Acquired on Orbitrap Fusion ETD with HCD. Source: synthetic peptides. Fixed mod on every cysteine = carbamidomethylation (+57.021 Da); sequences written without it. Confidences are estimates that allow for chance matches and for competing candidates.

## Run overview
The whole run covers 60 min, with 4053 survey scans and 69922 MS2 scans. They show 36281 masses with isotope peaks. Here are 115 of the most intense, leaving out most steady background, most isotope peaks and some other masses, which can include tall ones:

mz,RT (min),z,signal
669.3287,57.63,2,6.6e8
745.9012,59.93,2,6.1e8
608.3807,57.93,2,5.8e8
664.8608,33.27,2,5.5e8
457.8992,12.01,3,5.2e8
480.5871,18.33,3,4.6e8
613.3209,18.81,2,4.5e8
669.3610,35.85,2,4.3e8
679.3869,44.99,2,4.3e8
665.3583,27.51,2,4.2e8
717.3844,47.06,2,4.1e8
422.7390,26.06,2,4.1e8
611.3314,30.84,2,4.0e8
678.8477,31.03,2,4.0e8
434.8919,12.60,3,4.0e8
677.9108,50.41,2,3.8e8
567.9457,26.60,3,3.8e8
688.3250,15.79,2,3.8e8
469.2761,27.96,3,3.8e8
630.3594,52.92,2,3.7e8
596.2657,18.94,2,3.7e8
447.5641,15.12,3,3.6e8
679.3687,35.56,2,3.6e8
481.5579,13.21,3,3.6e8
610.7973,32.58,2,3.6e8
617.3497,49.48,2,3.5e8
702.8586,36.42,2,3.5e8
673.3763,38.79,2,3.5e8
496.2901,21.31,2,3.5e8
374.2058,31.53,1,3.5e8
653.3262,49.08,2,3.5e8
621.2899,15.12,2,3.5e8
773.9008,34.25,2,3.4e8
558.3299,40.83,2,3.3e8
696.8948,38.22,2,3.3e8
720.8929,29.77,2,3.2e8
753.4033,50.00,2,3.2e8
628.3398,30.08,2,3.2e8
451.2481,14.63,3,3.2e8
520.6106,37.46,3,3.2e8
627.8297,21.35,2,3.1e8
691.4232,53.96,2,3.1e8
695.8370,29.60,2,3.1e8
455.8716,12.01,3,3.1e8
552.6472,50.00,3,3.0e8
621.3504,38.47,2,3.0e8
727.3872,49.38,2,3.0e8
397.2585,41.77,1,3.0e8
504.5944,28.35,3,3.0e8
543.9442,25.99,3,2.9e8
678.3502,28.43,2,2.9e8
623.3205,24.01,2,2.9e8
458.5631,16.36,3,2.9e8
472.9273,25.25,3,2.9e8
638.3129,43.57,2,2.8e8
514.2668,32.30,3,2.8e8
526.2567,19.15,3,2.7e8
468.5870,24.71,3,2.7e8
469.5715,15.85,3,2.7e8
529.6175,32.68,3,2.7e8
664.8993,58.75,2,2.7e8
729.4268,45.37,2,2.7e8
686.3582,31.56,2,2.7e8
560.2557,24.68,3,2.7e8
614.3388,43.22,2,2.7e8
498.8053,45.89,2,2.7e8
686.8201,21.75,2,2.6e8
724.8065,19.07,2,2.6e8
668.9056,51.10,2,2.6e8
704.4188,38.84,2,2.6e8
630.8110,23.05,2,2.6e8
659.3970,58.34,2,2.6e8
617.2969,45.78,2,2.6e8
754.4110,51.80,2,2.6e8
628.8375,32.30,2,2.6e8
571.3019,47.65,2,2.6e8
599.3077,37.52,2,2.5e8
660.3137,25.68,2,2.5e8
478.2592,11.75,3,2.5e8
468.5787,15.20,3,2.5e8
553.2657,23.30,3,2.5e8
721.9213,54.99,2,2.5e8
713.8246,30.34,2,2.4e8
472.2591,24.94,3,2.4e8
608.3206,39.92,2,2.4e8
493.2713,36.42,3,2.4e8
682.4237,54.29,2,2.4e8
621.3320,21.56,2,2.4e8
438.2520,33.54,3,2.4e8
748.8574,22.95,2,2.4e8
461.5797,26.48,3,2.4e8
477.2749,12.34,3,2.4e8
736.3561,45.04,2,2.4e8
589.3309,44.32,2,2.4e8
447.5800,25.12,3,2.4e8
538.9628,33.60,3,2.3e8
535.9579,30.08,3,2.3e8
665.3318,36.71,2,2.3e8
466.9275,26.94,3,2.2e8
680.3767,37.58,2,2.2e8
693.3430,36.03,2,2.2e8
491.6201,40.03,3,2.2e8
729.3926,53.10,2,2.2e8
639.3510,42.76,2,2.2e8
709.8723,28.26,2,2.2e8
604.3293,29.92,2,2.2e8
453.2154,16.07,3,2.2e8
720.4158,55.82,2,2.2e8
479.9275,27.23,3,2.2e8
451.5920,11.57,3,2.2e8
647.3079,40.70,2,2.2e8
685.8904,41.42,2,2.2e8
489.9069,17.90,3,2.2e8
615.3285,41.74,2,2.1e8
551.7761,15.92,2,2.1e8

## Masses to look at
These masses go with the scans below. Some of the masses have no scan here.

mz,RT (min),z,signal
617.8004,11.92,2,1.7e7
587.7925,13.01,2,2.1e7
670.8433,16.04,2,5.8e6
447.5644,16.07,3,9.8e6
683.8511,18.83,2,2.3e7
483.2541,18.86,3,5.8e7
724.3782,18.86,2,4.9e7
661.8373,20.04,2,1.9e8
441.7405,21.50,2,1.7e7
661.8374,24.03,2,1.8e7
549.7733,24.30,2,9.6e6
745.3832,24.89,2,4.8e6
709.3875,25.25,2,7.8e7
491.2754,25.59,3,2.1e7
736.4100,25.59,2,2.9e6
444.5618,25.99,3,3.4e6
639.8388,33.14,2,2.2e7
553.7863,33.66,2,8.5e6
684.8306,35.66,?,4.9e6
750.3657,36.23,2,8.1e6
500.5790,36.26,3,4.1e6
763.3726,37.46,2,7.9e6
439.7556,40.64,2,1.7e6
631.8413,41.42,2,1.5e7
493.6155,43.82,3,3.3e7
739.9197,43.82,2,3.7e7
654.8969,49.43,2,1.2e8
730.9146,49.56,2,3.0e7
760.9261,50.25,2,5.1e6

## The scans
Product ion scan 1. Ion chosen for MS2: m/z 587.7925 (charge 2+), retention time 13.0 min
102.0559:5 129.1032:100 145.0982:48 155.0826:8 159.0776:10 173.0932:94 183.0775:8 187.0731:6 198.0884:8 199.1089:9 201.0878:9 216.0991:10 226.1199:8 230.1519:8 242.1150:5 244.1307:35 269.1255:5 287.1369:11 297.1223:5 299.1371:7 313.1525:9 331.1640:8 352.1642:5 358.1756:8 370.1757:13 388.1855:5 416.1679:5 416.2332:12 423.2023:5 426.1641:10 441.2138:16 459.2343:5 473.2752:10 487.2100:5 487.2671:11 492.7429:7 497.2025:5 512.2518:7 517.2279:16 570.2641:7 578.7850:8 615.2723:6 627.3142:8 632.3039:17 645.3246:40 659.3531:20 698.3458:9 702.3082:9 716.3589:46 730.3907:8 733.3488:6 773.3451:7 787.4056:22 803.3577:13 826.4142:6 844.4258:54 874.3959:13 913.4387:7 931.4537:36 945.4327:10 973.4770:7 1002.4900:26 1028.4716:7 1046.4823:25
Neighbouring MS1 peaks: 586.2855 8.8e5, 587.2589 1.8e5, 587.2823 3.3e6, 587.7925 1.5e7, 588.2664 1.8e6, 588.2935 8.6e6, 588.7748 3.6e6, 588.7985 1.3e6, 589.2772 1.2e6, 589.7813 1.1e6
Best candidate: unknown

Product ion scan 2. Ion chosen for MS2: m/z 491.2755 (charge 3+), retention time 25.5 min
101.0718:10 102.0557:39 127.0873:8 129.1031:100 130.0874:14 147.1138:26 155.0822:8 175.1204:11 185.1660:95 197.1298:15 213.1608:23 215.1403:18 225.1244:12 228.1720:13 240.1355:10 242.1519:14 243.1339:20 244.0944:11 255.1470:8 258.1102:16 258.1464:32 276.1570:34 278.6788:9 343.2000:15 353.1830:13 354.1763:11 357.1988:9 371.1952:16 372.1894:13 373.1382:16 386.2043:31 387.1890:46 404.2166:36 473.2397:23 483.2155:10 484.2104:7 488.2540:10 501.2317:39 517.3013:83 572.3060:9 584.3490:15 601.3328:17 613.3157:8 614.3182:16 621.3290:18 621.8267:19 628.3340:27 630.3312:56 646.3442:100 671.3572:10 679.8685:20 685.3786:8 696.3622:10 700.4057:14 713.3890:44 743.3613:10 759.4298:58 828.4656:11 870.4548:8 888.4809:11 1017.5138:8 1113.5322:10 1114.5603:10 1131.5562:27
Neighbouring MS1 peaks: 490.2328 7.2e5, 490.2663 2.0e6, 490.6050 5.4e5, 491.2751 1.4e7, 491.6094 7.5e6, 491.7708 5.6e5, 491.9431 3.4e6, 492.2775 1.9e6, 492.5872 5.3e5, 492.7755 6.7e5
Best candidate: LVKNEELEIQEK 0.99
Peaks accounted for:
m/z 101.0718: imm(Q)
m/z 102.0557: imm(E)
m/z 129.1031: y1-H2O+
m/z 130.0874: y1-NH3+
m/z 147.1138: y1+
m/z 185.1660: a2+
m/z 213.1608: b2+
m/z 215.1403: EL-CO internal
m/z 225.1244: EL-H2O internal
m/z 228.1720: VK internal
m/z 242.1519: IQ internal
m/z 243.1339: EL internal
m/z 244.0944: NE internal
m/z 258.1102: QE internal
m/z 258.1464: y2-H2O+
m/z 276.1570: y2+
m/z 353.1830: EIQ-H2O internal
m/z 354.1763: KNE-H2O internal
m/z 357.1988: b6++
m/z 371.1952: EIQ internal
m/z 372.1894: KNE internal
m/z 373.1382: NEE internal
m/z 386.2043: y3-H2O+
m/z 387.1890: y3-NH3+
m/z 404.2166: y3+
m/z 501.2317: KNEE internal
m/z 517.3013: y4+
m/z 584.3490: b5+
m/z 621.3290: y10-H2O++
m/z 621.8267: y10-H2O++ isotope
m/z 628.3340: y5-H2O+
m/z 630.3312: y10++
m/z 646.3442: y5+
m/z 671.3572: y11-NH3++
m/z 679.8685: y11++
m/z 696.3622: b6-NH3+
m/z 713.3890: b6+
m/z 759.4298: y6+
m/z 870.4548: y7-H2O+
m/z 888.4809: y7+
m/z 1017.5138: y8+
m/z 1131.5562: y9+

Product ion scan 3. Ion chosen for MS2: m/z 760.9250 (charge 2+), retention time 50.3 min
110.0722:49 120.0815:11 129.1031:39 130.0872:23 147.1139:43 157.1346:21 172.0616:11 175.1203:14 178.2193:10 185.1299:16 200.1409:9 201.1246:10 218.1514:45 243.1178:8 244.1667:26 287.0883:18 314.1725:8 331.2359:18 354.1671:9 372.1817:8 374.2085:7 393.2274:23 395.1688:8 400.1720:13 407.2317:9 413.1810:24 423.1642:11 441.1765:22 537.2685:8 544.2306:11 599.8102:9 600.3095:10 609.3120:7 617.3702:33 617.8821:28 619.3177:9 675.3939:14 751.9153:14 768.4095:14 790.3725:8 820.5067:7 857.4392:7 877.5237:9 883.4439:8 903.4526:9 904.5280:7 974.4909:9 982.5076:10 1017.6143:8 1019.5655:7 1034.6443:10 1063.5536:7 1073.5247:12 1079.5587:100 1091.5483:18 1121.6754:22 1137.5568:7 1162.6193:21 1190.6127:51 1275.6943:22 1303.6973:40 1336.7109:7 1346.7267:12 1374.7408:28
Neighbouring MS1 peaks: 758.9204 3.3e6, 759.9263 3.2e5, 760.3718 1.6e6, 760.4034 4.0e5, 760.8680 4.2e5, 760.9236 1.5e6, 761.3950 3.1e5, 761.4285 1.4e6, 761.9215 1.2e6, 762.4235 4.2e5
Best candidate: [+42.0106]-EDLSTLRFSVLAK 0.90
Peaks accounted for:
m/z 120.0815: imm(F)
m/z 129.1031: y1-H2O+
m/z 130.0872: y1-NH3+
m/z 147.1139: y1+
m/z 157.1346: LA-CO internal
m/z 172.0616: b1+
m/z 185.1299: LA internal
m/z 200.1409: y2-H2O+
m/z 201.1246: y2-NH3+
m/z 218.1514: y2+
m/z 287.0883: b2+
m/z 331.2359: y3+
m/z 372.1817: a3+
m/z 400.1720: b3+
m/z 537.2685: b9-H2O++
m/z 617.8821: y11++
m/z 675.3939: y12++
m/z 751.9153: precursor-H2O++
m/z 820.5067: y7+
m/z 857.4392: b7+
m/z 1017.6143: y9-NH3+
m/z 1034.6443: y9+
m/z 1063.5536: a9+
m/z 1073.5247: b9-H2O+
m/z 1091.5483: b9+
m/z 1121.6754: y10+
m/z 1162.6193: a10+
m/z 1190.6127: b10+
m/z 1275.6943: a11+
m/z 1303.6973: b11+
m/z 1346.7267: a12+
m/z 1374.7408: b12+

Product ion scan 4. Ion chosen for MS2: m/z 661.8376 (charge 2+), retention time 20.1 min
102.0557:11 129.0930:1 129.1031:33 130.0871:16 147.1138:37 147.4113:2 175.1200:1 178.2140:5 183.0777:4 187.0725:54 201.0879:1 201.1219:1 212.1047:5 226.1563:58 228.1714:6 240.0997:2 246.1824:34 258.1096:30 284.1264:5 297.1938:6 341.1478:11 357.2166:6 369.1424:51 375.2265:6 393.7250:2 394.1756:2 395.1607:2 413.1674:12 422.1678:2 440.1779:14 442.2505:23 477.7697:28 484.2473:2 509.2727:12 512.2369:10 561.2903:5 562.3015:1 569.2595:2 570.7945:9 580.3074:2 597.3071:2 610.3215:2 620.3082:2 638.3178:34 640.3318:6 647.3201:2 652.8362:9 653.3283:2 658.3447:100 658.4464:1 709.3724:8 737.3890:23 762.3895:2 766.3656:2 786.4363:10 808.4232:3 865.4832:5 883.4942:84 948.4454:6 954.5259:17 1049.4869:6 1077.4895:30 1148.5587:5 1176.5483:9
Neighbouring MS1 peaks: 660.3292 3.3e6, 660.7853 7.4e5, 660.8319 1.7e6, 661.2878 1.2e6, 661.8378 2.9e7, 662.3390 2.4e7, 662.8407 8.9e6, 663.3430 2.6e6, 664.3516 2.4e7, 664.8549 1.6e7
Best candidate: EAGE[-18.0106]APKPGEEVK 0.85
Peaks accounted for:
m/z 102.0557: a1+
m/z 129.1031: y1-H2O+
m/z 130.0871: y1-NH3+
m/z 147.1138: y1+
m/z 183.0777: b2-H2O+
m/z 187.0725: GE internal
m/z 201.0879: b2+
m/z 226.1563: PK internal
m/z 228.1714: y2-H2O+
m/z 240.0997: b3-H2O+
m/z 246.1824: y2+
m/z 258.1096: b3+
m/z 284.1264: PGE internal
m/z 297.1938: APK internal
m/z 341.1478: a4+
m/z 357.2166: y3-H2O+
m/z 369.1424: b4+
m/z 375.2265: y3+
m/z 393.7250: y7++
m/z 413.1674: PGEE internal
m/z 422.1678: b5-H2O+
m/z 440.1779: b5+
m/z 442.2505: y8++
m/z 477.7697: y9++
m/z 509.2727: PKPGE internal
m/z 512.2369: PGEEV internal
m/z 561.2903: y5+
m/z 562.3015: y5+ isotope
m/z 597.3071: y12++
m/z 638.3178: PKPGEE internal
m/z 640.3318: y6-H2O+
m/z 647.3201: b7-H2O+
m/z 652.8362: precursor-H2O++
m/z 653.3283: precursor-NH3++
m/z 658.3447: y6+
m/z 762.3895: b8+
m/z 786.4363: y7+
m/z 865.4832: y8-H2O+
m/z 883.4942: y8+
m/z 948.4454: b10+
m/z 954.5259: y9+
m/z 1049.4869: a11+
m/z 1077.4895: b11+
m/z 1148.5587: a12+
m/z 1176.5483: b12+

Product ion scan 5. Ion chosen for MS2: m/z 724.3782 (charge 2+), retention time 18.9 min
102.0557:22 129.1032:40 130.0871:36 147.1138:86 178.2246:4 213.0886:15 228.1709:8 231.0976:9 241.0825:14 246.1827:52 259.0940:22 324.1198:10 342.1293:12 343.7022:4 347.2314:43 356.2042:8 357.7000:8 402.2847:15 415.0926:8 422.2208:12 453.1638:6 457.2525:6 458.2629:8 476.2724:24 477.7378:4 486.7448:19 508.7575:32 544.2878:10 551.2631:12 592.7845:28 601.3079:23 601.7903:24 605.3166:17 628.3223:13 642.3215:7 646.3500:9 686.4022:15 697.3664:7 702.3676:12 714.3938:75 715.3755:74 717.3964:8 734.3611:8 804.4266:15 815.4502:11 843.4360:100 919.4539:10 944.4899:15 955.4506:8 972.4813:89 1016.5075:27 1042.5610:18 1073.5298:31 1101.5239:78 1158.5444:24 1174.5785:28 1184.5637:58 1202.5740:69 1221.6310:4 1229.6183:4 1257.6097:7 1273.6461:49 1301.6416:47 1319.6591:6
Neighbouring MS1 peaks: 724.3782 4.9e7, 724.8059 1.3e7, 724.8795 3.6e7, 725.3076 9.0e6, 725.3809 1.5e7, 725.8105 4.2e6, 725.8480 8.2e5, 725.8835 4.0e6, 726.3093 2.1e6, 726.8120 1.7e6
Best candidate: RAQTSGIEEETVK 0.99
Peaks accounted for:
m/z 102.0557: imm(E)
m/z 129.1032: y1-H2O+
m/z 130.0871: y1-NH3+
m/z 147.1138: y1+
m/z 213.0886: ET-H2O internal
m/z 228.1709: y2-H2O+
m/z 231.0976: ET internal
m/z 241.0825: EE-H2O internal
m/z 246.1827: y2+
m/z 259.0940: EE internal
m/z 347.2314: y3+
m/z 356.2042: b3+
m/z 357.7000: b7++
m/z 422.2208: b8++
m/z 457.2525: b4+
m/z 458.2629: y4-H2O+
m/z 476.2724: y4+
m/z 477.7378: b9-H2O++
m/z 486.7448: b9++
m/z 544.2878: b5+
m/z 551.2631: b10++
m/z 592.7845: b11-H2O++
m/z 601.3079: b6+
m/z 601.7903: b11++
m/z 605.3166: y5+
m/z 642.3215: b12-H2O++
m/z 686.4022: a7+
m/z 697.3664: b7-NH3+
m/z 714.3938: b7+
m/z 715.3755: precursor-H2O++
m/z 734.3611: y6+
m/z 815.4502: a8+
m/z 843.4360: b8+
m/z 944.4899: a9+
m/z 955.4506: b9-NH3+
m/z 972.4813: b9+
m/z 1073.5298: a10+
m/z 1101.5239: b10+
m/z 1174.5785: a11+
m/z 1184.5637: b11-H2O+
m/z 1202.5740: b11+
m/z 1273.6461: y12-H2O+
m/z 1301.6416: b12+

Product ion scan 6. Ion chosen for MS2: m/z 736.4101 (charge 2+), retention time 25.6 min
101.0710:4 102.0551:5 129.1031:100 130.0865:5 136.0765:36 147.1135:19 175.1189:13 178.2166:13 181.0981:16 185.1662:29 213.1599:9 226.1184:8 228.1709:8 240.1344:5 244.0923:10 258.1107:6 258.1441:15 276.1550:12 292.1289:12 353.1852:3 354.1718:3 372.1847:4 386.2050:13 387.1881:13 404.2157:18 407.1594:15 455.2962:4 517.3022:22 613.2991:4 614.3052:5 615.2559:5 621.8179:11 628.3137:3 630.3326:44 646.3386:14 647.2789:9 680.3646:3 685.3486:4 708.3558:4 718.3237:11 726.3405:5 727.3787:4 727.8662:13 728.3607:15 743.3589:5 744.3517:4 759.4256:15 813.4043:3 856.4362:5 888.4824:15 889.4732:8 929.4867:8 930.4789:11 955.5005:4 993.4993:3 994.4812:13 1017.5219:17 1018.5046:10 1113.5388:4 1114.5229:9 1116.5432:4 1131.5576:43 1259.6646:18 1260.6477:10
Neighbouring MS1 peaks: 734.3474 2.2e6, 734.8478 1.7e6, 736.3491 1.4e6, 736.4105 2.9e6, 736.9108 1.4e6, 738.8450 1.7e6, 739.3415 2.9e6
Same neutral mass as scan 2, in a different charge state and at about the same time. Recurring here: scan 2's y3+, y4+, y5+, y6+, y7+, y8+, y9+ and y10++.
Best candidate: LVKNEELEIQEK 0.99
Peaks accounted for:
m/z 101.0710: imm(Q)
m/z 102.0551: imm(E)
m/z 129.1031: y1-H2O+
m/z 130.0865: y1-NH3+
m/z 147.1135: y1+
m/z 185.1662: a2+
m/z 213.1599: b2+
m/z 228.1709: VK internal
m/z 244.0923: NE internal
m/z 258.1107: QE internal
m/z 258.1441: y2-H2O+
m/z 276.1550: y2+
m/z 372.1847: KNE internal
m/z 386.2050: y3-H2O+
m/z 387.1881: y3-NH3+
m/z 404.2157: y3+
m/z 455.2962: b4+
m/z 517.3022: y4+
m/z 621.8179: y10-NH3++
m/z 628.3137: y5-H2O+
m/z 630.3326: y10++
m/z 646.3386: y5+
m/z 759.4256: y6+
m/z 888.4824: y7+
m/z 889.4732: y7+ isotope
m/z 955.5005: b8+
m/z 1017.5219: y8+
m/z 1113.5388: y9-H2O+
m/z 1114.5229: y9-NH3+
m/z 1131.5576: y9+
m/z 1259.6646: y10+
m/z 1260.6477: y10+ isotope

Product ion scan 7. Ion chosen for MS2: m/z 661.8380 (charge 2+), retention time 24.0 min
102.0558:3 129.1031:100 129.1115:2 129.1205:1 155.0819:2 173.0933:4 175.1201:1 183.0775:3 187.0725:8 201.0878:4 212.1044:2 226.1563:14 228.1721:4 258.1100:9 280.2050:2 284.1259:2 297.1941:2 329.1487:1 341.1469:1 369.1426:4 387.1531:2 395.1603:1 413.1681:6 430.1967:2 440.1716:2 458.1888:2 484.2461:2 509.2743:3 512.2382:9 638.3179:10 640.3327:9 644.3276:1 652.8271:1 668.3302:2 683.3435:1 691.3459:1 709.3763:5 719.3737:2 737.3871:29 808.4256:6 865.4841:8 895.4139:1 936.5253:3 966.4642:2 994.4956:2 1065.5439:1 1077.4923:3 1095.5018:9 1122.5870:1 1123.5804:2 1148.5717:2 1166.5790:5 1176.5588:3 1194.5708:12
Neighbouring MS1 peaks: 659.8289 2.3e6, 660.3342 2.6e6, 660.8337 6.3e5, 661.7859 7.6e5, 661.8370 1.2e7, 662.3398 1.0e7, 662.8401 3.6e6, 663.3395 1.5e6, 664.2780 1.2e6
Best candidate: unknown

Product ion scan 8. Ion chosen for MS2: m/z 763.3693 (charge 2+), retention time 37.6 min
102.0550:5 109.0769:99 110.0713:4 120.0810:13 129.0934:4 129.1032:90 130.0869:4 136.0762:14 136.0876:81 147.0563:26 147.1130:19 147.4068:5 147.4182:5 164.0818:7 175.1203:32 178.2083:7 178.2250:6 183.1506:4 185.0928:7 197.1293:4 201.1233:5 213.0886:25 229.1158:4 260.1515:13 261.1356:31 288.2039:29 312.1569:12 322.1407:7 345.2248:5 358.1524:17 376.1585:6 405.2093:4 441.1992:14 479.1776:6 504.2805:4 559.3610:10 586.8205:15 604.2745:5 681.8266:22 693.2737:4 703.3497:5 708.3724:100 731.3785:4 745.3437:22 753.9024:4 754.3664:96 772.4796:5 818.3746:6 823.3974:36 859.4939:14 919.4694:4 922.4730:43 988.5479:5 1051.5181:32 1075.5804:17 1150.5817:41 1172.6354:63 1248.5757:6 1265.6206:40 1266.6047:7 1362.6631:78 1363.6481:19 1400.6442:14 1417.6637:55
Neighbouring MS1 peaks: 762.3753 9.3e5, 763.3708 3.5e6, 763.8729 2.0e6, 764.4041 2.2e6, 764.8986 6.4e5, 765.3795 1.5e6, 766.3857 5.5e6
Best candidate: [+26.0157]-HPDVEVDGFSELR 0.65
Peaks accounted for:
m/z 102.0550: imm(E)
m/z 110.0713: imm(H)
m/z 120.0810: imm(F)
m/z 136.0876: a1+
m/z 164.0818: b1+
m/z 175.1203: y1+
m/z 185.0928: PD-CO internal
m/z 201.1233: VE-CO internal
m/z 213.0886: PD internal
m/z 229.1158: VE internal
m/z 261.1356: b2+
m/z 288.2039: y2+
m/z 312.1569: PDV internal
m/z 358.1524: b3-H2O+
m/z 376.1585: b3+
m/z 441.1992: PDVE internal
m/z 504.2805: y4+
m/z 604.2745: b5+
m/z 681.8266: y12++
m/z 703.3497: b6+
m/z 708.3724: y6+
m/z 754.3664: precursor-H2O++
m/z 818.3746: b7+
m/z 823.3974: y7+
m/z 922.4730: y8+
m/z 1051.5181: y9+
m/z 1150.5817: y10+
m/z 1248.5757: y11-NH3+
m/z 1265.6206: y11+
m/z 1266.6047: y11+ isotope
m/z 1362.6631: y12+
m/z 1363.6481: y12+ isotope

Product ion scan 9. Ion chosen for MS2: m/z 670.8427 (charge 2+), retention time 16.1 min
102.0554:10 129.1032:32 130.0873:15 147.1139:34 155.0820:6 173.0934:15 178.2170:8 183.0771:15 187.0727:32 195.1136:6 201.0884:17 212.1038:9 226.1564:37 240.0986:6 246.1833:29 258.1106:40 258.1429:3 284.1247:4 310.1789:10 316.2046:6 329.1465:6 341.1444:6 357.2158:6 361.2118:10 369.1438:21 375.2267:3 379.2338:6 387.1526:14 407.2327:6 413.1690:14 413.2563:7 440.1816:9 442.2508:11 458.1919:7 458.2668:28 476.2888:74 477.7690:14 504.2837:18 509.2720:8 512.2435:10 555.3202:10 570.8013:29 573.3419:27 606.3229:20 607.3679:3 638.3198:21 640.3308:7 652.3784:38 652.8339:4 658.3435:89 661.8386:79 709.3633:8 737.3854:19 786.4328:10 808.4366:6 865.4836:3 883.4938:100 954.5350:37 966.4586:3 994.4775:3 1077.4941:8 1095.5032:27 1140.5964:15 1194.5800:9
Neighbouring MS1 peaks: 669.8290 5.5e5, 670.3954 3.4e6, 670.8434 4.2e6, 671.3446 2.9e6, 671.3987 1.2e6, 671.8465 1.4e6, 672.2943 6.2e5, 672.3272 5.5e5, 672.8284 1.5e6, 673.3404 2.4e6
Relative to scan 4, this peptide measures about 18.01 Da heavier. The peaks in common include scan 4's y1+, y2+, y3+, y6+, y8+, y8++, y9+ and y9++. Moved by the same mass: scan 4's b4+ to 387.1526, b5+ to 458.1919, b10+ to 966.4586, b11+ to 1095.5032, b12+ to 1194.5800.
Best candidate: EAGEAPKPGEEVK 0.99
Peaks accounted for:
m/z 102.0554: a1+
m/z 129.1032: y1-H2O+
m/z 130.0873: y1-NH3+
m/z 147.1139: y1+
m/z 155.0820: PG internal
m/z 173.0934: a2+
m/z 183.0771: b2-H2O+
m/z 187.0727: GE internal
m/z 201.0884: b2+
m/z 226.1564: PK internal
m/z 240.0986: b3-H2O+
m/z 246.1833: y2+
m/z 258.1106: b3+
m/z 284.1247: PGE internal
m/z 329.1465: AGEA internal
m/z 357.2158: y3-H2O+
m/z 369.1438: b4-H2O+
m/z 375.2267: y3+
m/z 387.1526: b4+
m/z 413.1690: PGEE internal
m/z 440.1816: b5-H2O+
m/z 442.2508: y8++
m/z 458.1919: b5+
m/z 477.7690: y9++
m/z 509.2720: PKPGE internal
m/z 512.2435: PGEEV internal
m/z 570.8013: y11++
m/z 606.3229: y12++
m/z 638.3198: PKPGEE internal
m/z 640.3308: y6-H2O+
m/z 658.3435: y6+
m/z 661.8386: precursor-H2O++
m/z 865.4836: y8-H2O+
m/z 883.4938: y8+
m/z 954.5350: y9+
m/z 966.4586: b10+
m/z 1077.4941: b11-H2O+
m/z 1095.5032: b11+
m/z 1140.5964: y11+
m/z 1194.5800: b12+

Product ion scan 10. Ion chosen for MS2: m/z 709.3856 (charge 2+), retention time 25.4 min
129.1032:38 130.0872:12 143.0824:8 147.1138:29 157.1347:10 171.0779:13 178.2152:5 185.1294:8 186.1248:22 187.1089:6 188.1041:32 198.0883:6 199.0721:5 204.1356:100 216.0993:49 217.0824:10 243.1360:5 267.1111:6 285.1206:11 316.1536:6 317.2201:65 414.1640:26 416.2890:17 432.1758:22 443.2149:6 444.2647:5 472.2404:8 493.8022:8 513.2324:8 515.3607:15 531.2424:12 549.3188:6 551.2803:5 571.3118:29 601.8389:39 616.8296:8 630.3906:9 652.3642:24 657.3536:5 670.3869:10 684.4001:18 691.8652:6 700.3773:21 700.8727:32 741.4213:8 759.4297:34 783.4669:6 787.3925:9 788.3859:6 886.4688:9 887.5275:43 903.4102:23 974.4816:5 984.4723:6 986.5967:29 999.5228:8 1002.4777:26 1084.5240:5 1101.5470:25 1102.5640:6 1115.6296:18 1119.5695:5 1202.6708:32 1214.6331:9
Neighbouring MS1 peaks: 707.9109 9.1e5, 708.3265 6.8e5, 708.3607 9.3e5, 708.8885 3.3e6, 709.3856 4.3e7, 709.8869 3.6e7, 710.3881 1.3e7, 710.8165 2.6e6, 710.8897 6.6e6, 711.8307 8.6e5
Best candidate: NTSEVKEDVVLGK 0.99
Peaks accounted for:
m/z 129.1032: y1-H2O+
m/z 130.0872: y1-NH3+
m/z 147.1138: y1+
m/z 186.1248: y2-H2O+
m/z 187.1089: y2-NH3+
m/z 188.1041: a2+
m/z 198.0883: b2-H2O+
m/z 199.0721: b2-NH3+
m/z 204.1356: y2+
m/z 216.0993: b2+
m/z 217.0824: SE internal
m/z 285.1206: b3-H2O+
m/z 316.1536: SEV internal
m/z 317.2201: y3+
m/z 414.1640: b4-H2O+
m/z 416.2890: y4+
m/z 432.1758: b4+
m/z 443.2149: EDVV internal
m/z 444.2647: y8++
m/z 472.2404: VKED internal
m/z 493.8022: y9++
m/z 513.2324: b5-H2O+
m/z 515.3607: y5+
m/z 531.2424: b5+
m/z 549.3188: y10-H2O++
m/z 551.2803: b10++
m/z 601.8389: y11++
m/z 630.3906: y6+
m/z 652.3642: y12++
m/z 700.3773: precursor-H2O++
m/z 700.8727: precursor-NH3++
m/z 741.4213: y7-H2O+
m/z 759.4297: y7+
m/z 788.3859: b7+
m/z 887.5275: y8+
m/z 903.4102: b8+
m/z 974.4816: a9+
m/z 984.4723: b9-H2O+
m/z 986.5967: y9+
m/z 1002.4777: b9+
m/z 1084.5240: b10-NH3+
m/z 1101.5470: b10+
m/z 1102.5640: b10+ isotope
m/z 1115.6296: y10+
m/z 1202.6708: y11+
m/z 1214.6331: b11+

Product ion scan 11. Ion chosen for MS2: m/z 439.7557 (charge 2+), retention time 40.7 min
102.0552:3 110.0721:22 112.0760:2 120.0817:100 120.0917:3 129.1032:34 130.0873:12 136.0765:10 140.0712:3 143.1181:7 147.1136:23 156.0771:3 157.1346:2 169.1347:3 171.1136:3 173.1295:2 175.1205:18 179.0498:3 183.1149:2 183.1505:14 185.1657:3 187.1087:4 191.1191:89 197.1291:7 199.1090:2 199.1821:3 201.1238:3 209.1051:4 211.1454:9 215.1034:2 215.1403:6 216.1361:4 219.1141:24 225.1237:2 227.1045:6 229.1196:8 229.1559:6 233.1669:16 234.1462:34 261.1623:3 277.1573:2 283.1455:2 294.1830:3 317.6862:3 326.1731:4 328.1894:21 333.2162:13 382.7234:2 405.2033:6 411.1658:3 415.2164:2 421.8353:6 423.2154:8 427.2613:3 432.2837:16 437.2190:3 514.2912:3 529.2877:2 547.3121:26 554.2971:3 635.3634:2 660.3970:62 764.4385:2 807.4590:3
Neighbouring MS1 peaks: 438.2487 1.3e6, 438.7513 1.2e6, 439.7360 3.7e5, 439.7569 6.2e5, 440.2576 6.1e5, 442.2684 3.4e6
Best candidate: AFLDVVSK 0.99
Peaks accounted for:
m/z 120.0817: imm(F)
m/z 129.1032: y1-H2O+
m/z 130.0873: y1-NH3+
m/z 147.1136: y1+
m/z 187.1087: VS internal
m/z 191.1191: a2+
m/z 201.1238: LD-CO internal
m/z 215.1034: DV internal
m/z 216.1361: y2-H2O+
m/z 219.1141: b2+
m/z 229.1196: LD internal
m/z 233.1669: FL-CO internal
m/z 234.1462: y2+
m/z 261.1623: FL internal
m/z 328.1894: LDV internal
m/z 333.2162: y3+
m/z 427.2613: LDVV internal
m/z 432.2837: y4+
m/z 547.3121: y5+
m/z 660.3970: y6+
m/z 807.4590: y7+

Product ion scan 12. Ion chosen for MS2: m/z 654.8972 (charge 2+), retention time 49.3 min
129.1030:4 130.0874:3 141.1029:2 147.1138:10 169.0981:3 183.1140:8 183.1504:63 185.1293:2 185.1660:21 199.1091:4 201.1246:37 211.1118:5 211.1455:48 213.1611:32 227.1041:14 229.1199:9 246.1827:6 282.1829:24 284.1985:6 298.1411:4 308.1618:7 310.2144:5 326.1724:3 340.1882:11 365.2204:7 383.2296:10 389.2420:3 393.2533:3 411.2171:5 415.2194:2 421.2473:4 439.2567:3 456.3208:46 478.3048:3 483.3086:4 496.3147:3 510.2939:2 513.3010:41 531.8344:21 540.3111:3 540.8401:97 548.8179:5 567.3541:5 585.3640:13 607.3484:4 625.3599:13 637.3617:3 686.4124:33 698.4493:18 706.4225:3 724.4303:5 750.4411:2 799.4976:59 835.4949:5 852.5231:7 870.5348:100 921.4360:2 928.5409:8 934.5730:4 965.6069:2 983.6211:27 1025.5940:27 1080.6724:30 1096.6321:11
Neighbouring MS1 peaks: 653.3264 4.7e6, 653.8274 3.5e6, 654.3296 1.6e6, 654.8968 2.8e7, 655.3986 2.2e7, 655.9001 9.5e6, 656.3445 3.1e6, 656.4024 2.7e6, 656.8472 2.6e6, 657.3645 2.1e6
Best candidate: EVPLATLEPLVK 0.99
Peaks accounted for:
m/z 129.1030: y1-H2O+
m/z 130.0874: y1-NH3+
m/z 147.1138: y1+
m/z 183.1504: PL-CO internal
m/z 185.1293: LA internal
m/z 185.1660: LV-CO internal
m/z 199.1091: EP-CO internal
m/z 201.1246: a2+
m/z 211.1118: b2-H2O+
m/z 211.1455: PL internal
m/z 213.1611: LV internal
m/z 227.1041: EP internal
m/z 229.1199: b2+
m/z 246.1827: y2+
m/z 282.1829: PLA internal
m/z 308.1618: b3-H2O+
m/z 310.2144: VPL internal
m/z 326.1724: b3+
m/z 340.1882: LEP internal
m/z 383.2296: PLAT internal
m/z 415.2194: ATLE internal
m/z 421.2473: b4-H2O+
m/z 439.2567: b4+
m/z 456.3208: y4+
m/z 483.3086: y9-H2O++
m/z 496.3147: PLATL internal
m/z 510.2939: b5+
m/z 531.8344: y10-H2O++
m/z 540.8401: y10++
m/z 567.3541: y5-H2O+
m/z 585.3640: y5+
m/z 625.3599: PLATLE internal
m/z 698.4493: y6+
m/z 706.4225: b7-H2O+
m/z 724.4303: b7+
m/z 799.4976: y7+
m/z 852.5231: y8-H2O+
m/z 870.5348: y8+
m/z 965.6069: y9-H2O+
m/z 983.6211: y9+
m/z 1080.6724: y10+

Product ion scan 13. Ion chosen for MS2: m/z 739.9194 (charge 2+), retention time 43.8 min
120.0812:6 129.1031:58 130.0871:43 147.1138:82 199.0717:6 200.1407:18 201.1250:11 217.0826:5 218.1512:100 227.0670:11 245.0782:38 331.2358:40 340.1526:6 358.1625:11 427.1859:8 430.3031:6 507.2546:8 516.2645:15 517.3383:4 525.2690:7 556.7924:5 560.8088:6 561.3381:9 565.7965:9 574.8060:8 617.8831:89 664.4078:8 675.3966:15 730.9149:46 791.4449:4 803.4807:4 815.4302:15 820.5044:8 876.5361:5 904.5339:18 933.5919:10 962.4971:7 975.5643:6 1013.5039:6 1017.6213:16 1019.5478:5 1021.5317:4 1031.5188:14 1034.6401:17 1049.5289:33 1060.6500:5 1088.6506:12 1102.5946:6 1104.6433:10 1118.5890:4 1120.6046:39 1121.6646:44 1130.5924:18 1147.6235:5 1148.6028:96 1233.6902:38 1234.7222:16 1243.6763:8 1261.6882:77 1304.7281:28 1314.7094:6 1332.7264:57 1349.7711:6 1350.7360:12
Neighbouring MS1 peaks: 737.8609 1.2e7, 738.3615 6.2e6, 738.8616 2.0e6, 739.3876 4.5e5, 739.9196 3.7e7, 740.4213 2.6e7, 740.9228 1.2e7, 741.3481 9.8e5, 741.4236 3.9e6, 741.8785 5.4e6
Relative to scan 3, this peptide measures about 42.01 Da lighter. Recurring here: scan 3's y1+, y2+, y3+, y7+, y9+, y10+, y11++ and y12++. Shifted by that mass: that scan's b2+ to 245.0782, b3+ to 358.1625, b7+ to 815.4302, b9+ to 1049.5289, b10+ to 1148.6028.
Best candidate: EDLSTLRFSVLAK 0.99
Peaks accounted for:
m/z 120.0812: imm(F)
m/z 129.1031: y1-H2O+
m/z 130.0871: y1-NH3+
m/z 147.1138: y1+
m/z 200.1407: y2-H2O+
m/z 201.1250: y2-NH3+
m/z 217.0826: a2+
m/z 218.1512: y2+
m/z 227.0670: b2-H2O+
m/z 245.0782: b2+
m/z 331.2358: y3+
m/z 340.1526: b3-H2O+
m/z 358.1625: b3+
m/z 427.1859: b4-H2O+
m/z 430.3031: y4+
m/z 516.2645: b9-H2O++
m/z 517.3383: y5+
m/z 525.2690: b9++
m/z 561.3381: y10++
m/z 565.7965: b10-H2O++
m/z 574.8060: b10++
m/z 617.8831: y11++
m/z 664.4078: y6+
m/z 675.3966: y12++
m/z 730.9149: precursor-H2O++
m/z 803.4807: y7-NH3+
m/z 815.4302: b7+
m/z 820.5044: y7+
m/z 933.5919: y8+
m/z 962.4971: b8+
m/z 1017.6213: y9-NH3+
m/z 1021.5317: a9+
m/z 1031.5188: b9-H2O+
m/z 1034.6401: y9+
m/z 1049.5289: b9+
m/z 1104.6433: y10-NH3+
m/z 1120.6046: a10+
m/z 1121.6646: y10+
m/z 1130.5924: b10-H2O+
m/z 1148.6028: b10+
m/z 1233.6902: a11+
m/z 1243.6763: b11-H2O+
m/z 1261.6882: b11+
m/z 1304.7281: a12+
m/z 1314.7094: b12-H2O+
m/z 1332.7264: b12+
m/z 1349.7711: y12+

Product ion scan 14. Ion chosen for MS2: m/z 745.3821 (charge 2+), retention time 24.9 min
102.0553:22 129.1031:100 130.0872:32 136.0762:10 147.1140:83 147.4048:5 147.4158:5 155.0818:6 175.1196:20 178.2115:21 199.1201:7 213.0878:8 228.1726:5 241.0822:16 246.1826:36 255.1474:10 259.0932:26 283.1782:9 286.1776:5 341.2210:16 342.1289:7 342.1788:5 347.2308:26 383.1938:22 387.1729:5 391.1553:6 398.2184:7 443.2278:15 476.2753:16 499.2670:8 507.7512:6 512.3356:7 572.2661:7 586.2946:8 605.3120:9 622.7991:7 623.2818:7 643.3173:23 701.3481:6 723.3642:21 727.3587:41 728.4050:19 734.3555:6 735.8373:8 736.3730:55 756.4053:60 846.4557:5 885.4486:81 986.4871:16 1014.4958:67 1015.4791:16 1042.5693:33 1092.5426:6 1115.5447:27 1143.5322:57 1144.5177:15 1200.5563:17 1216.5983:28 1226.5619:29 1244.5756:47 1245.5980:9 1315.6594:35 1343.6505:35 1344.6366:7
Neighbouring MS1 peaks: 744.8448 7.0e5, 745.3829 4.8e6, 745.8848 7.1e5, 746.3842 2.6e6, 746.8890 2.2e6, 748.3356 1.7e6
Relative to scan 5, the neutral mass is about 42.01 Da heavier. Recurring here: scan 5's y1+, y2+, y3+, y4+, y5+ and y6+. Moved by the same mass: that scan's b3+ to 398.2184, b4+ to 499.2670, b5+ to 586.2946, b6+ to 643.3173, b7+ to 756.4053.
Best candidate: [+42.0106]-RAQTSGIEEETVK 0.60
Peaks accounted for:
m/z 102.0553: imm(E)
m/z 129.1031: y1-H2O+
m/z 130.0872: y1-NH3+
m/z 147.1140: y1+
m/z 199.1201: b1+
m/z 228.1726: y2-H2O+
m/z 241.0822: EE-H2O internal
m/z 246.1826: y2+
m/z 259.0932: EE internal
m/z 347.2308: y3+
m/z 398.2184: b3+
m/z 443.2278: b8++
m/z 476.2753: y4+
m/z 499.2670: b4+
m/z 507.7512: b9++
m/z 572.2661: b10++
m/z 586.2946: b5+
m/z 605.3120: y5+
m/z 622.7991: b11++
m/z 643.3173: b6+
m/z 728.4050: a7+
m/z 734.3555: y6+
m/z 736.3730: precursor-H2O++
m/z 756.4053: b7+
m/z 885.4486: b8+
m/z 986.4871: a9+
m/z 1014.4958: b9+
m/z 1092.5426: y10+
m/z 1115.5447: a10+
m/z 1143.5322: b10+
m/z 1144.5177: b10+ isotope
m/z 1216.5983: a11+
m/z 1226.5619: b11-H2O+
m/z 1244.5756: b11+
m/z 1245.5980: b11+ isotope
m/z 1315.6594: a12+
m/z 1343.6505: b12+
m/z 1344.6366: b12+ isotope

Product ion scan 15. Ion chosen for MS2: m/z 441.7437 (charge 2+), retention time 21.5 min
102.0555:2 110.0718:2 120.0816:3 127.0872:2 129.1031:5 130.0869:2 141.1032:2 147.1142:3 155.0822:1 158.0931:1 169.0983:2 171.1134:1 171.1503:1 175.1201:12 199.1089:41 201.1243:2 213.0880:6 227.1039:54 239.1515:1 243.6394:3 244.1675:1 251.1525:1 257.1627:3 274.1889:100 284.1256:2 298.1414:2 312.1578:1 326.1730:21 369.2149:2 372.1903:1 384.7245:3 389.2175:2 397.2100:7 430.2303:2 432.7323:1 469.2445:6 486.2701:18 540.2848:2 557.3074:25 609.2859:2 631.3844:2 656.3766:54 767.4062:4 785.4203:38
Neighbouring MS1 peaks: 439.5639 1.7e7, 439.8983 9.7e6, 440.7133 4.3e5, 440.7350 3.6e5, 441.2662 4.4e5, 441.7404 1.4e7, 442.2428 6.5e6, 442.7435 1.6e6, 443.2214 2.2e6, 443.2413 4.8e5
Best candidate: PEVAPDVR 0.90
Peaks accounted for:
m/z 102.0555: imm(E)
m/z 141.1032: AP-CO internal
m/z 158.0931: y1-NH3+
m/z 169.0983: AP internal
m/z 171.1134: VA internal
m/z 175.1201: y1+
m/z 199.1089: a2+
m/z 213.0880: PD internal
m/z 227.1039: b2+
m/z 243.6394: y4++
m/z 257.1627: y2-NH3+
m/z 274.1889: y2+
m/z 284.1256: APD internal
m/z 312.1578: PDV internal
m/z 326.1730: b3+
m/z 369.2149: a4+
m/z 372.1903: y3-NH3+
m/z 389.2175: y3+
m/z 397.2100: b4+
m/z 432.7323: precursor-H2O++
m/z 469.2445: y4-NH3+
m/z 486.2701: y4+
m/z 540.2848: y5-NH3+
m/z 557.3074: y5+
m/z 609.2859: b6+
m/z 656.3766: y6+
m/z 767.4062: y7-H2O+
m/z 785.4203: y7+

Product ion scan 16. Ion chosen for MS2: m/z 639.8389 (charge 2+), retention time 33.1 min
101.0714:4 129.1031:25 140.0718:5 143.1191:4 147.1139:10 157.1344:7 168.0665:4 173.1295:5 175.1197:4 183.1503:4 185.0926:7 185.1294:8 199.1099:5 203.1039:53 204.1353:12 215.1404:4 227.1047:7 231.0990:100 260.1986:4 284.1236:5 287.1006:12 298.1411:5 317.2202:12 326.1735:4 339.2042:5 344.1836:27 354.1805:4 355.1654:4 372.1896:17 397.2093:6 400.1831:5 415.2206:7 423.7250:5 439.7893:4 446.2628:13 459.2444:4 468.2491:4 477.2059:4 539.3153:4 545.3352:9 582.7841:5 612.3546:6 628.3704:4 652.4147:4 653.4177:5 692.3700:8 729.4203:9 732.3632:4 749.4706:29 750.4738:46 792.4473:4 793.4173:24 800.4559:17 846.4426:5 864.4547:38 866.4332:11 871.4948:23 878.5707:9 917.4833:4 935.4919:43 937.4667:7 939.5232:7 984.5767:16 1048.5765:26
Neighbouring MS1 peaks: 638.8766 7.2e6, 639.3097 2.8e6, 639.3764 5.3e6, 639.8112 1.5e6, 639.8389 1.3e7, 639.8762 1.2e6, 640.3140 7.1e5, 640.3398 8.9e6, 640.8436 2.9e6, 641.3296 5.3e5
Best candidate: TELAATM[+15.9949]VELGK 0.99
Peaks accounted for:
m/z 129.1031: y1-H2O+
m/z 147.1139: y1+
m/z 157.1344: LA-CO internal
m/z 185.1294: LA internal
m/z 203.1039: a2+
m/z 204.1353: y2+
m/z 231.0990: b2+
m/z 317.2202: y3+
m/z 326.1735: b3-H2O+
m/z 344.1836: b3+
m/z 397.2093: y7++
m/z 415.2206: b4+
m/z 423.7250: y8-H2O++
m/z 446.2628: y4+
m/z 459.2444: y9-H2O++
m/z 468.2491: y9++
m/z 477.2059: TM[+15.9949]VE internal
m/z 545.3352: y5+
m/z 628.3704: y6-CH4SO+
m/z 692.3700: y6+
m/z 729.4203: y7-CH4SO+
m/z 793.4173: y7+
m/z 800.4559: y8-CH4SO+
m/z 846.4426: y8-H2O+
m/z 864.4547: y8+
m/z 871.4948: y9-CH4SO+
m/z 917.4833: y9-H2O+
m/z 935.4919: y9+
m/z 984.5767: y10-CH4SO+
m/z 1048.5765: y10+

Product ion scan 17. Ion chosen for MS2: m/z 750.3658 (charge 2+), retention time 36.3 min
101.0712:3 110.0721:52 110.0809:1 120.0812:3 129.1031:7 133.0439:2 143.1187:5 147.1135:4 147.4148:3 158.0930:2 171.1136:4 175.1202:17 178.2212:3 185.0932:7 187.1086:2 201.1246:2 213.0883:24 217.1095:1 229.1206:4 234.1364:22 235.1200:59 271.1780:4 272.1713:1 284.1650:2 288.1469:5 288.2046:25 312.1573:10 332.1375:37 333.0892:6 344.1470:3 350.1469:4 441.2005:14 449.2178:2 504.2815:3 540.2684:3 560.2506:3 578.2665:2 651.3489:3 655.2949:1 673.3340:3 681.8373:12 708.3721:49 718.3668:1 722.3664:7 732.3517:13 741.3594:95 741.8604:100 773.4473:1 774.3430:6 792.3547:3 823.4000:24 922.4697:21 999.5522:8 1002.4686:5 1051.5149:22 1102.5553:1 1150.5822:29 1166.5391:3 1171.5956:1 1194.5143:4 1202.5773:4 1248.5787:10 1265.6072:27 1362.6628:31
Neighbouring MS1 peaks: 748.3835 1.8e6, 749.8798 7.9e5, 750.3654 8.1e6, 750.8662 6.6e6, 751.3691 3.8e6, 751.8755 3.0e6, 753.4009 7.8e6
Best candidate: HPDVEVDGFSELR 0.99
Peaks accounted for:
m/z 110.0721: imm(H)
m/z 120.0812: imm(F)
m/z 158.0930: y1-NH3+
m/z 175.1202: y1+
m/z 185.0932: PD-CO internal
m/z 201.1246: VE-CO internal
m/z 213.0883: PD internal
m/z 217.1095: b2-H2O+
m/z 229.1206: VE internal
m/z 235.1200: b2+
m/z 271.1780: y2-NH3+
m/z 288.2046: y2+
m/z 312.1573: PDV internal
m/z 332.1375: b3-H2O+
m/z 344.1470: DVE internal
m/z 350.1469: b3+
m/z 441.2005: PDVE internal
m/z 449.2178: b4+
m/z 504.2815: y4+
m/z 540.2684: PDVEV internal
m/z 560.2506: b5-H2O+
m/z 578.2665: b5+
m/z 651.3489: y5+
m/z 655.2949: PDVEVD internal
m/z 681.8373: y12++
m/z 708.3721: y6+
m/z 741.3594: precursor-H2O++
m/z 741.8604: precursor-H2O++ isotope
m/z 774.3430: b7-H2O+
m/z 792.3547: b7+
m/z 823.4000: y7+
m/z 922.4697: y8+
m/z 1051.5149: y9+
m/z 1150.5822: y10+
m/z 1194.5143: b11-H2O+
m/z 1248.5787: y11-NH3+
m/z 1265.6072: y11+
m/z 1362.6628: y12+

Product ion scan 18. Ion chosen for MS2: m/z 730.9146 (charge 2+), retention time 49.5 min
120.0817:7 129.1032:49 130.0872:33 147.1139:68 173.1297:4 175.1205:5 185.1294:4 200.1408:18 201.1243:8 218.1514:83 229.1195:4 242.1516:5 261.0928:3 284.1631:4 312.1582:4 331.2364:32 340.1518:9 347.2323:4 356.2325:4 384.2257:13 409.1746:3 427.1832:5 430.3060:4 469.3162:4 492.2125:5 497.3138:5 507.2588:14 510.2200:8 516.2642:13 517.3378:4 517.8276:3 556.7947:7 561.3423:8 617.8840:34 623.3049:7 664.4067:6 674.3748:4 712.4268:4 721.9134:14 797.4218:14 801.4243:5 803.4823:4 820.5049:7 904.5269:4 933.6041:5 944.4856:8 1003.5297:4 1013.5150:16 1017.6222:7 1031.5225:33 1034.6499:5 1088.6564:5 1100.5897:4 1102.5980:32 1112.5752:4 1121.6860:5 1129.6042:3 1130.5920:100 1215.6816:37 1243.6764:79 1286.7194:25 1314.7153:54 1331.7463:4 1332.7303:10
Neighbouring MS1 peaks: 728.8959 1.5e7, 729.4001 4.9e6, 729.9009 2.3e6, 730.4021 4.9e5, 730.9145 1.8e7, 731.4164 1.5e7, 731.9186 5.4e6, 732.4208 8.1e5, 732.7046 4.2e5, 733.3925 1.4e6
Best candidate: not identified

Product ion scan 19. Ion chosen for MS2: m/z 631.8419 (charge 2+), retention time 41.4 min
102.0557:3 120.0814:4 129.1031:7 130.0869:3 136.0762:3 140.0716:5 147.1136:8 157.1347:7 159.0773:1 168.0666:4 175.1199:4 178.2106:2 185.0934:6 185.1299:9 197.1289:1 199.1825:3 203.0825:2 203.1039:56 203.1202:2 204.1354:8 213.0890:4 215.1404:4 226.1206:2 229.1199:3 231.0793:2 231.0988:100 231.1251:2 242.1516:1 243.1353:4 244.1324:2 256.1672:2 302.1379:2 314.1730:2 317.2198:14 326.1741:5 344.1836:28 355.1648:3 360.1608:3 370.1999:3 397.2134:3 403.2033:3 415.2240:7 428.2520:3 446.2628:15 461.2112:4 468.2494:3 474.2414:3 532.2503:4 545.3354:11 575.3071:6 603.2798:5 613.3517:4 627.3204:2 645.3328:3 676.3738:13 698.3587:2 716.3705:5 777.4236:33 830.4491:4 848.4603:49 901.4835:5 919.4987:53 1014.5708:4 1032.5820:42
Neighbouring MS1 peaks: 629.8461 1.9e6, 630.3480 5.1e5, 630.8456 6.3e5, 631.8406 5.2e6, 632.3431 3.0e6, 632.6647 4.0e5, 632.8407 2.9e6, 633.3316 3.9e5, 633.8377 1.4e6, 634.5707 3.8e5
Relative to scan 16, the neutral mass is about 15.99 Da lighter. The peaks in common include scan 16's b2+, b3+, b4+, y1+, y2+, y3+, y4+ and y5+. Moved by the same mass: scan 16's y6+ to 676.3738, y7+ to 777.4236, y8+ to 848.4603, y9+ to 919.4987, y10+ to 1032.5820.
Best candidate: TELAATMVELGK 0.99
Peaks accounted for:
m/z 102.0557: imm(E)
m/z 129.1031: y1-H2O+
m/z 130.0869: y1-NH3+
m/z 147.1136: y1+
m/z 157.1347: LA-CO internal
m/z 185.1299: LA internal
m/z 203.1039: a2+
m/z 204.1354: y2+
m/z 213.0890: b2-H2O+
m/z 215.1404: EL-CO internal
m/z 226.1206: AAT-H2O internal
m/z 229.1199: VE internal
m/z 231.0988: b2+
m/z 243.1353: EL internal
m/z 244.1324: AAT internal
m/z 256.1672: LAA internal
m/z 314.1730: ELA internal
m/z 317.2198: y3+
m/z 326.1741: b3-H2O+
m/z 344.1836: b3+
m/z 360.1608: MVE internal
m/z 397.2134: b4-H2O+
m/z 403.2033: ATMV internal
m/z 415.2240: b4+
m/z 428.2520: y4-H2O+
m/z 446.2628: y4+
m/z 461.2112: TMVE internal
m/z 468.2494: b5-H2O+
m/z 545.3354: y5+
m/z 676.3738: y6+
m/z 777.4236: y7+
m/z 830.4491: y8-H2O+
m/z 848.4603: y8+
m/z 901.4835: y9-H2O+
m/z 919.4987: y9+
m/z 1014.5708: y10-H2O+
m/z 1032.5820: y10+

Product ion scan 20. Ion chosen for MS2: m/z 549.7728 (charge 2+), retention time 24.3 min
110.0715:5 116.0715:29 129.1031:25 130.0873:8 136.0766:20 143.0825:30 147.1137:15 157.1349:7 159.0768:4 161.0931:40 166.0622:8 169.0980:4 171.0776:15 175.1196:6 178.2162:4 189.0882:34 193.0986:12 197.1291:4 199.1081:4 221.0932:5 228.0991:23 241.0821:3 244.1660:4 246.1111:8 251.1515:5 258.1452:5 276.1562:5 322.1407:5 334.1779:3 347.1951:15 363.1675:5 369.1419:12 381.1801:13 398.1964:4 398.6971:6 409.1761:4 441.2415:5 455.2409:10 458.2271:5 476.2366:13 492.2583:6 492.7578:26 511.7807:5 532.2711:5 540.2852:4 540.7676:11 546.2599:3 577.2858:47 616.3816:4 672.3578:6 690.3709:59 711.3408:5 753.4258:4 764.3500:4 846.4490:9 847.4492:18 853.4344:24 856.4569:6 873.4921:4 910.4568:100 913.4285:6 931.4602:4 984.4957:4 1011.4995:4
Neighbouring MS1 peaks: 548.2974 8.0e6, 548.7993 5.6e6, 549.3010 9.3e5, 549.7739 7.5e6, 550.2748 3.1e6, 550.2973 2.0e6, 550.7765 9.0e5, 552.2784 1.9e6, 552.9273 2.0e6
Best candidate: STGYLTEAEK 0.99
Peaks accounted for:
m/z 129.1031: y1-H2O+
m/z 130.0873: y1-NH3+
m/z 136.0766: imm(Y)
m/z 147.1137: y1+
m/z 159.0768: TG internal
m/z 161.0931: a2+
m/z 171.0776: b2-H2O+
m/z 189.0882: b2+
m/z 193.0986: GY-CO internal
m/z 221.0932: GY internal
m/z 228.0991: b3-H2O+
m/z 246.1111: b3+
m/z 258.1452: y2-H2O+
m/z 276.1562: y2+
m/z 322.1407: TGY internal
m/z 334.1779: GYL internal
m/z 347.1951: y3+
m/z 381.1801: a4+
m/z 409.1761: b4+
m/z 458.2271: y4-H2O+
m/z 476.2366: y4+
m/z 540.7676: precursor-H2O++
m/z 577.2858: y5+
m/z 672.3578: y6-H2O+
m/z 690.3709: y6+
m/z 853.4344: y7+
m/z 910.4568: y8+
m/z 1011.4995: y9+

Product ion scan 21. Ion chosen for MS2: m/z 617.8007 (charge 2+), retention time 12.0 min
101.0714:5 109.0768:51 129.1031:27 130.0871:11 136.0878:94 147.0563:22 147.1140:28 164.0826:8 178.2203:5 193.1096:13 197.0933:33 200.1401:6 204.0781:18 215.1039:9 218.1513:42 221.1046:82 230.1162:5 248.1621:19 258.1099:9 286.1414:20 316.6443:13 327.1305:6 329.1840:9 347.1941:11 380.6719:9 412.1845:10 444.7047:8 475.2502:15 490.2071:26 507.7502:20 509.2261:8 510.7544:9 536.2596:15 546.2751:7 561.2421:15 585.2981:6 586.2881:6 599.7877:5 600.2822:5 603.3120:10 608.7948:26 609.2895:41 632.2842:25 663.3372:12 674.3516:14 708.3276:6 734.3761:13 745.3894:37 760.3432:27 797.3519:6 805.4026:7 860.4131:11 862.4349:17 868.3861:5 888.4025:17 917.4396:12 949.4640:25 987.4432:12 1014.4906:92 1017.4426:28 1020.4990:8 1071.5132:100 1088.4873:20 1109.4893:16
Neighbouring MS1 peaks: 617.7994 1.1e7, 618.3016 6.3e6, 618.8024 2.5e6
Best candidate: [+42.0106]-TAASGAAGDKDTK 0.80
Peaks accounted for:
m/z 129.1031: y1-H2O+
m/z 130.0871: y1-NH3+
m/z 147.1140: y1+
m/z 197.0933: b2-H2O+
m/z 215.1039: b2+
m/z 230.1162: AAS internal
m/z 248.1621: y2+
m/z 286.1414: b3+
m/z 412.1845: b5-H2O+
m/z 510.7544: y11++
m/z 546.2751: y12++
m/z 608.7948: precursor-H2O++
m/z 609.2895: precursor-NH3++
m/z 663.3372: y6+
m/z 734.3761: y7+
m/z 805.4026: y8+
m/z 862.4349: y9+
m/z 949.4640: y10+
m/z 987.4432: b11+
m/z 1020.4990: y11+
m/z 1088.4873: b12+

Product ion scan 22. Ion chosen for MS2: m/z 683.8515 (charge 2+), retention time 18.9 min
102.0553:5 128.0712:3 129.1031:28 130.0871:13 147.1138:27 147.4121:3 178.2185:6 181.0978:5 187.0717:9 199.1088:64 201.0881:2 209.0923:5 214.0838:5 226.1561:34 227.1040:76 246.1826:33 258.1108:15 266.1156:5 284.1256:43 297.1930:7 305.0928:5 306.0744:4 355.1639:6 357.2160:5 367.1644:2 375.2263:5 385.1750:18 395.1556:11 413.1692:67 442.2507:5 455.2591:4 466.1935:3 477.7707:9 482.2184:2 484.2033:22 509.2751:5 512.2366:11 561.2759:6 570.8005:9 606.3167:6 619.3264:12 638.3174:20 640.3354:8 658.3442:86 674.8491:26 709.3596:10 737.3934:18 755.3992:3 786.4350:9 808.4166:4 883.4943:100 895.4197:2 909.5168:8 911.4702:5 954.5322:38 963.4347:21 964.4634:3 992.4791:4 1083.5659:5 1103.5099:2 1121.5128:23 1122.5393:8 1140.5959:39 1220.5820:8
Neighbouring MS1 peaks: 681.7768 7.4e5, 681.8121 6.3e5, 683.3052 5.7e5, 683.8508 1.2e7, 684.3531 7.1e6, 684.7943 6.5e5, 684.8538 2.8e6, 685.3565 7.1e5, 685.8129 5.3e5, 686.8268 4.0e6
Relative to scan 9, the neutral mass is about 26.02 Da heavier. The peaks in common include that scan's y6+, y8+, y8++, y9+, y9++, y11+, y11++ and y12++. Shifted by that mass: that scan's b2+ to 227.1040, b3+ to 284.1256, b4+ to 413.1692, b5+ to 484.2033, b10+ to 992.4791.
Best candidate: [+26.0157]-EAGEAPKPGEEVK 0.80
Peaks accounted for:
m/z 102.0553: imm(E)
m/z 128.0712: a1+
m/z 129.1031: y1-H2O+
m/z 130.0871: y1-NH3+
m/z 147.1138: y1+
m/z 187.0717: GE internal
m/z 199.1088: a2+
m/z 201.0881: EA internal
m/z 209.0923: b2-H2O+
m/z 226.1561: PK internal
m/z 227.1040: b2+
m/z 246.1826: y2+
m/z 258.1108: AGE internal
m/z 266.1156: b3-H2O+
m/z 284.1256: b3+
m/z 297.1930: APK internal
m/z 355.1639: GEAP internal
m/z 357.2160: y3-H2O+
m/z 375.2263: y3+
m/z 385.1750: a4+
m/z 395.1556: b4-H2O+
m/z 413.1692: b4+
m/z 442.2507: y8++
m/z 466.1935: b5-H2O+
m/z 477.7707: y9++
m/z 484.2033: b5+
m/z 509.2751: PKPGE internal
m/z 512.2366: PGEEV internal
m/z 570.8005: y11++
m/z 606.3167: y12++
m/z 638.3174: PKPGEE internal
m/z 640.3354: y6-H2O+
m/z 658.3442: y6+
m/z 674.8491: precursor-H2O++
m/z 709.3596: b7+
m/z 786.4350: y7+
m/z 883.4943: y8+
m/z 954.5322: y9+
m/z 992.4791: b10+
m/z 1083.5659: y10+
m/z 1103.5099: b11-H2O+
m/z 1121.5128: b11+
m/z 1140.5959: y11+
m/z 1220.5820: b12+

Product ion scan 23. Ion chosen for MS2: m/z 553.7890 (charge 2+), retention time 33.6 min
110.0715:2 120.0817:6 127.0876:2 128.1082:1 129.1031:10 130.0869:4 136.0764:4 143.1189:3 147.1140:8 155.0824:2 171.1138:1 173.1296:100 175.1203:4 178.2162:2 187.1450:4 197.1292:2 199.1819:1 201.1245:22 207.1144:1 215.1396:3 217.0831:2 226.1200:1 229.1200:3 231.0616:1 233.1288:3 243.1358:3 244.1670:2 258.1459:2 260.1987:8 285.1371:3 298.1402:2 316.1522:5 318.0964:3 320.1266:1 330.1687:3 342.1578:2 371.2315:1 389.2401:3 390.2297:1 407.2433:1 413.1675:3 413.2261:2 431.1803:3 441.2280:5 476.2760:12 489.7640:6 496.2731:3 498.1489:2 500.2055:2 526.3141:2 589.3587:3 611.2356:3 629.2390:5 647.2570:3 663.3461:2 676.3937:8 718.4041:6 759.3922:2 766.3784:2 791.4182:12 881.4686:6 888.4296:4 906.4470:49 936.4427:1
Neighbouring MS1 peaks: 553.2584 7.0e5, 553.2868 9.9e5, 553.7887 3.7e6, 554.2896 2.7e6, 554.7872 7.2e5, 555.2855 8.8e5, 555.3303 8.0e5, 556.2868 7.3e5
Best candidate: SLDDSISEIK 0.99
Peaks accounted for:
m/z 129.1031: y1-H2O+
m/z 130.0869: y1-NH3+
m/z 147.1140: y1+
m/z 173.1296: a2+
m/z 201.1245: b2+
m/z 215.1396: EI-CO internal
m/z 217.0831: SE internal
m/z 229.1200: LD internal
m/z 231.0616: DD internal
m/z 243.1358: EI internal
m/z 260.1987: y2+
m/z 298.1402: b3-H2O+
m/z 316.1522: b3+
m/z 318.0964: DDS internal
m/z 330.1687: ISE internal
m/z 371.2315: y3-H2O+
m/z 389.2401: y3+
m/z 413.1675: b4-H2O+
m/z 431.1803: b4+
m/z 476.2760: y4+
m/z 500.2055: b5-H2O+
m/z 589.3587: y5+
m/z 676.3937: y6+
m/z 791.4182: y7+
m/z 888.4296: y8-H2O+
m/z 906.4470: y8+

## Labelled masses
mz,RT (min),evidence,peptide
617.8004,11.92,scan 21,[+42.0106]-TAASGAAGDKDTK (uncertain)
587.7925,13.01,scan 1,unknown
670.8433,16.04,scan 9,EAGEAPKPGEEVK
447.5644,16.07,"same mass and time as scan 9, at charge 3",EAGEAPKPGEEVK
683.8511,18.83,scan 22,[+26.0157]-EAGEAPKPGEEVK (uncertain)
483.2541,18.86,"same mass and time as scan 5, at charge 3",RAQTSGIEEETVK
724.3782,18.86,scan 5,RAQTSGIEEETVK
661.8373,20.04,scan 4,EAGE[-18.0106]APKPGEEVK
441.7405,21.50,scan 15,PEVAPDVR
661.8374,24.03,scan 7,unknown
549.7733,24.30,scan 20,STGYLTEAEK
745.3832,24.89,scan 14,[+42.0106]-RAQTSGIEEETVK (uncertain)
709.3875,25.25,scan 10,NTSEVKEDVVLGK
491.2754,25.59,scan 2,LVKNEELEIQEK
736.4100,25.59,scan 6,LVKNEELEIQEK
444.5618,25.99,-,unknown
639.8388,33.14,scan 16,TELAATM[+15.9949]VELGK
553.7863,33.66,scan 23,SLDDSISEIK
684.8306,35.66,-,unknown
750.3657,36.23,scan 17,HPDVEVDGFSELR
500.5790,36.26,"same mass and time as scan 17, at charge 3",HPDVEVDGFSELR
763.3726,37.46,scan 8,[+26.0157]-HPDVEVDGFSELR (uncertain)
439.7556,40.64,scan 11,AFLDVVSK
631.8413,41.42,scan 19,TELAATMVELGK
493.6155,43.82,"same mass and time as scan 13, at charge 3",EDLSTLRFSVLAK
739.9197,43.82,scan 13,EDLSTLRFSVLAK
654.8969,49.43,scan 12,EVPLATLEPLVK
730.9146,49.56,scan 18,unknown
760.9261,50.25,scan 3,[+42.0106]-EDLSTLRFSVLAK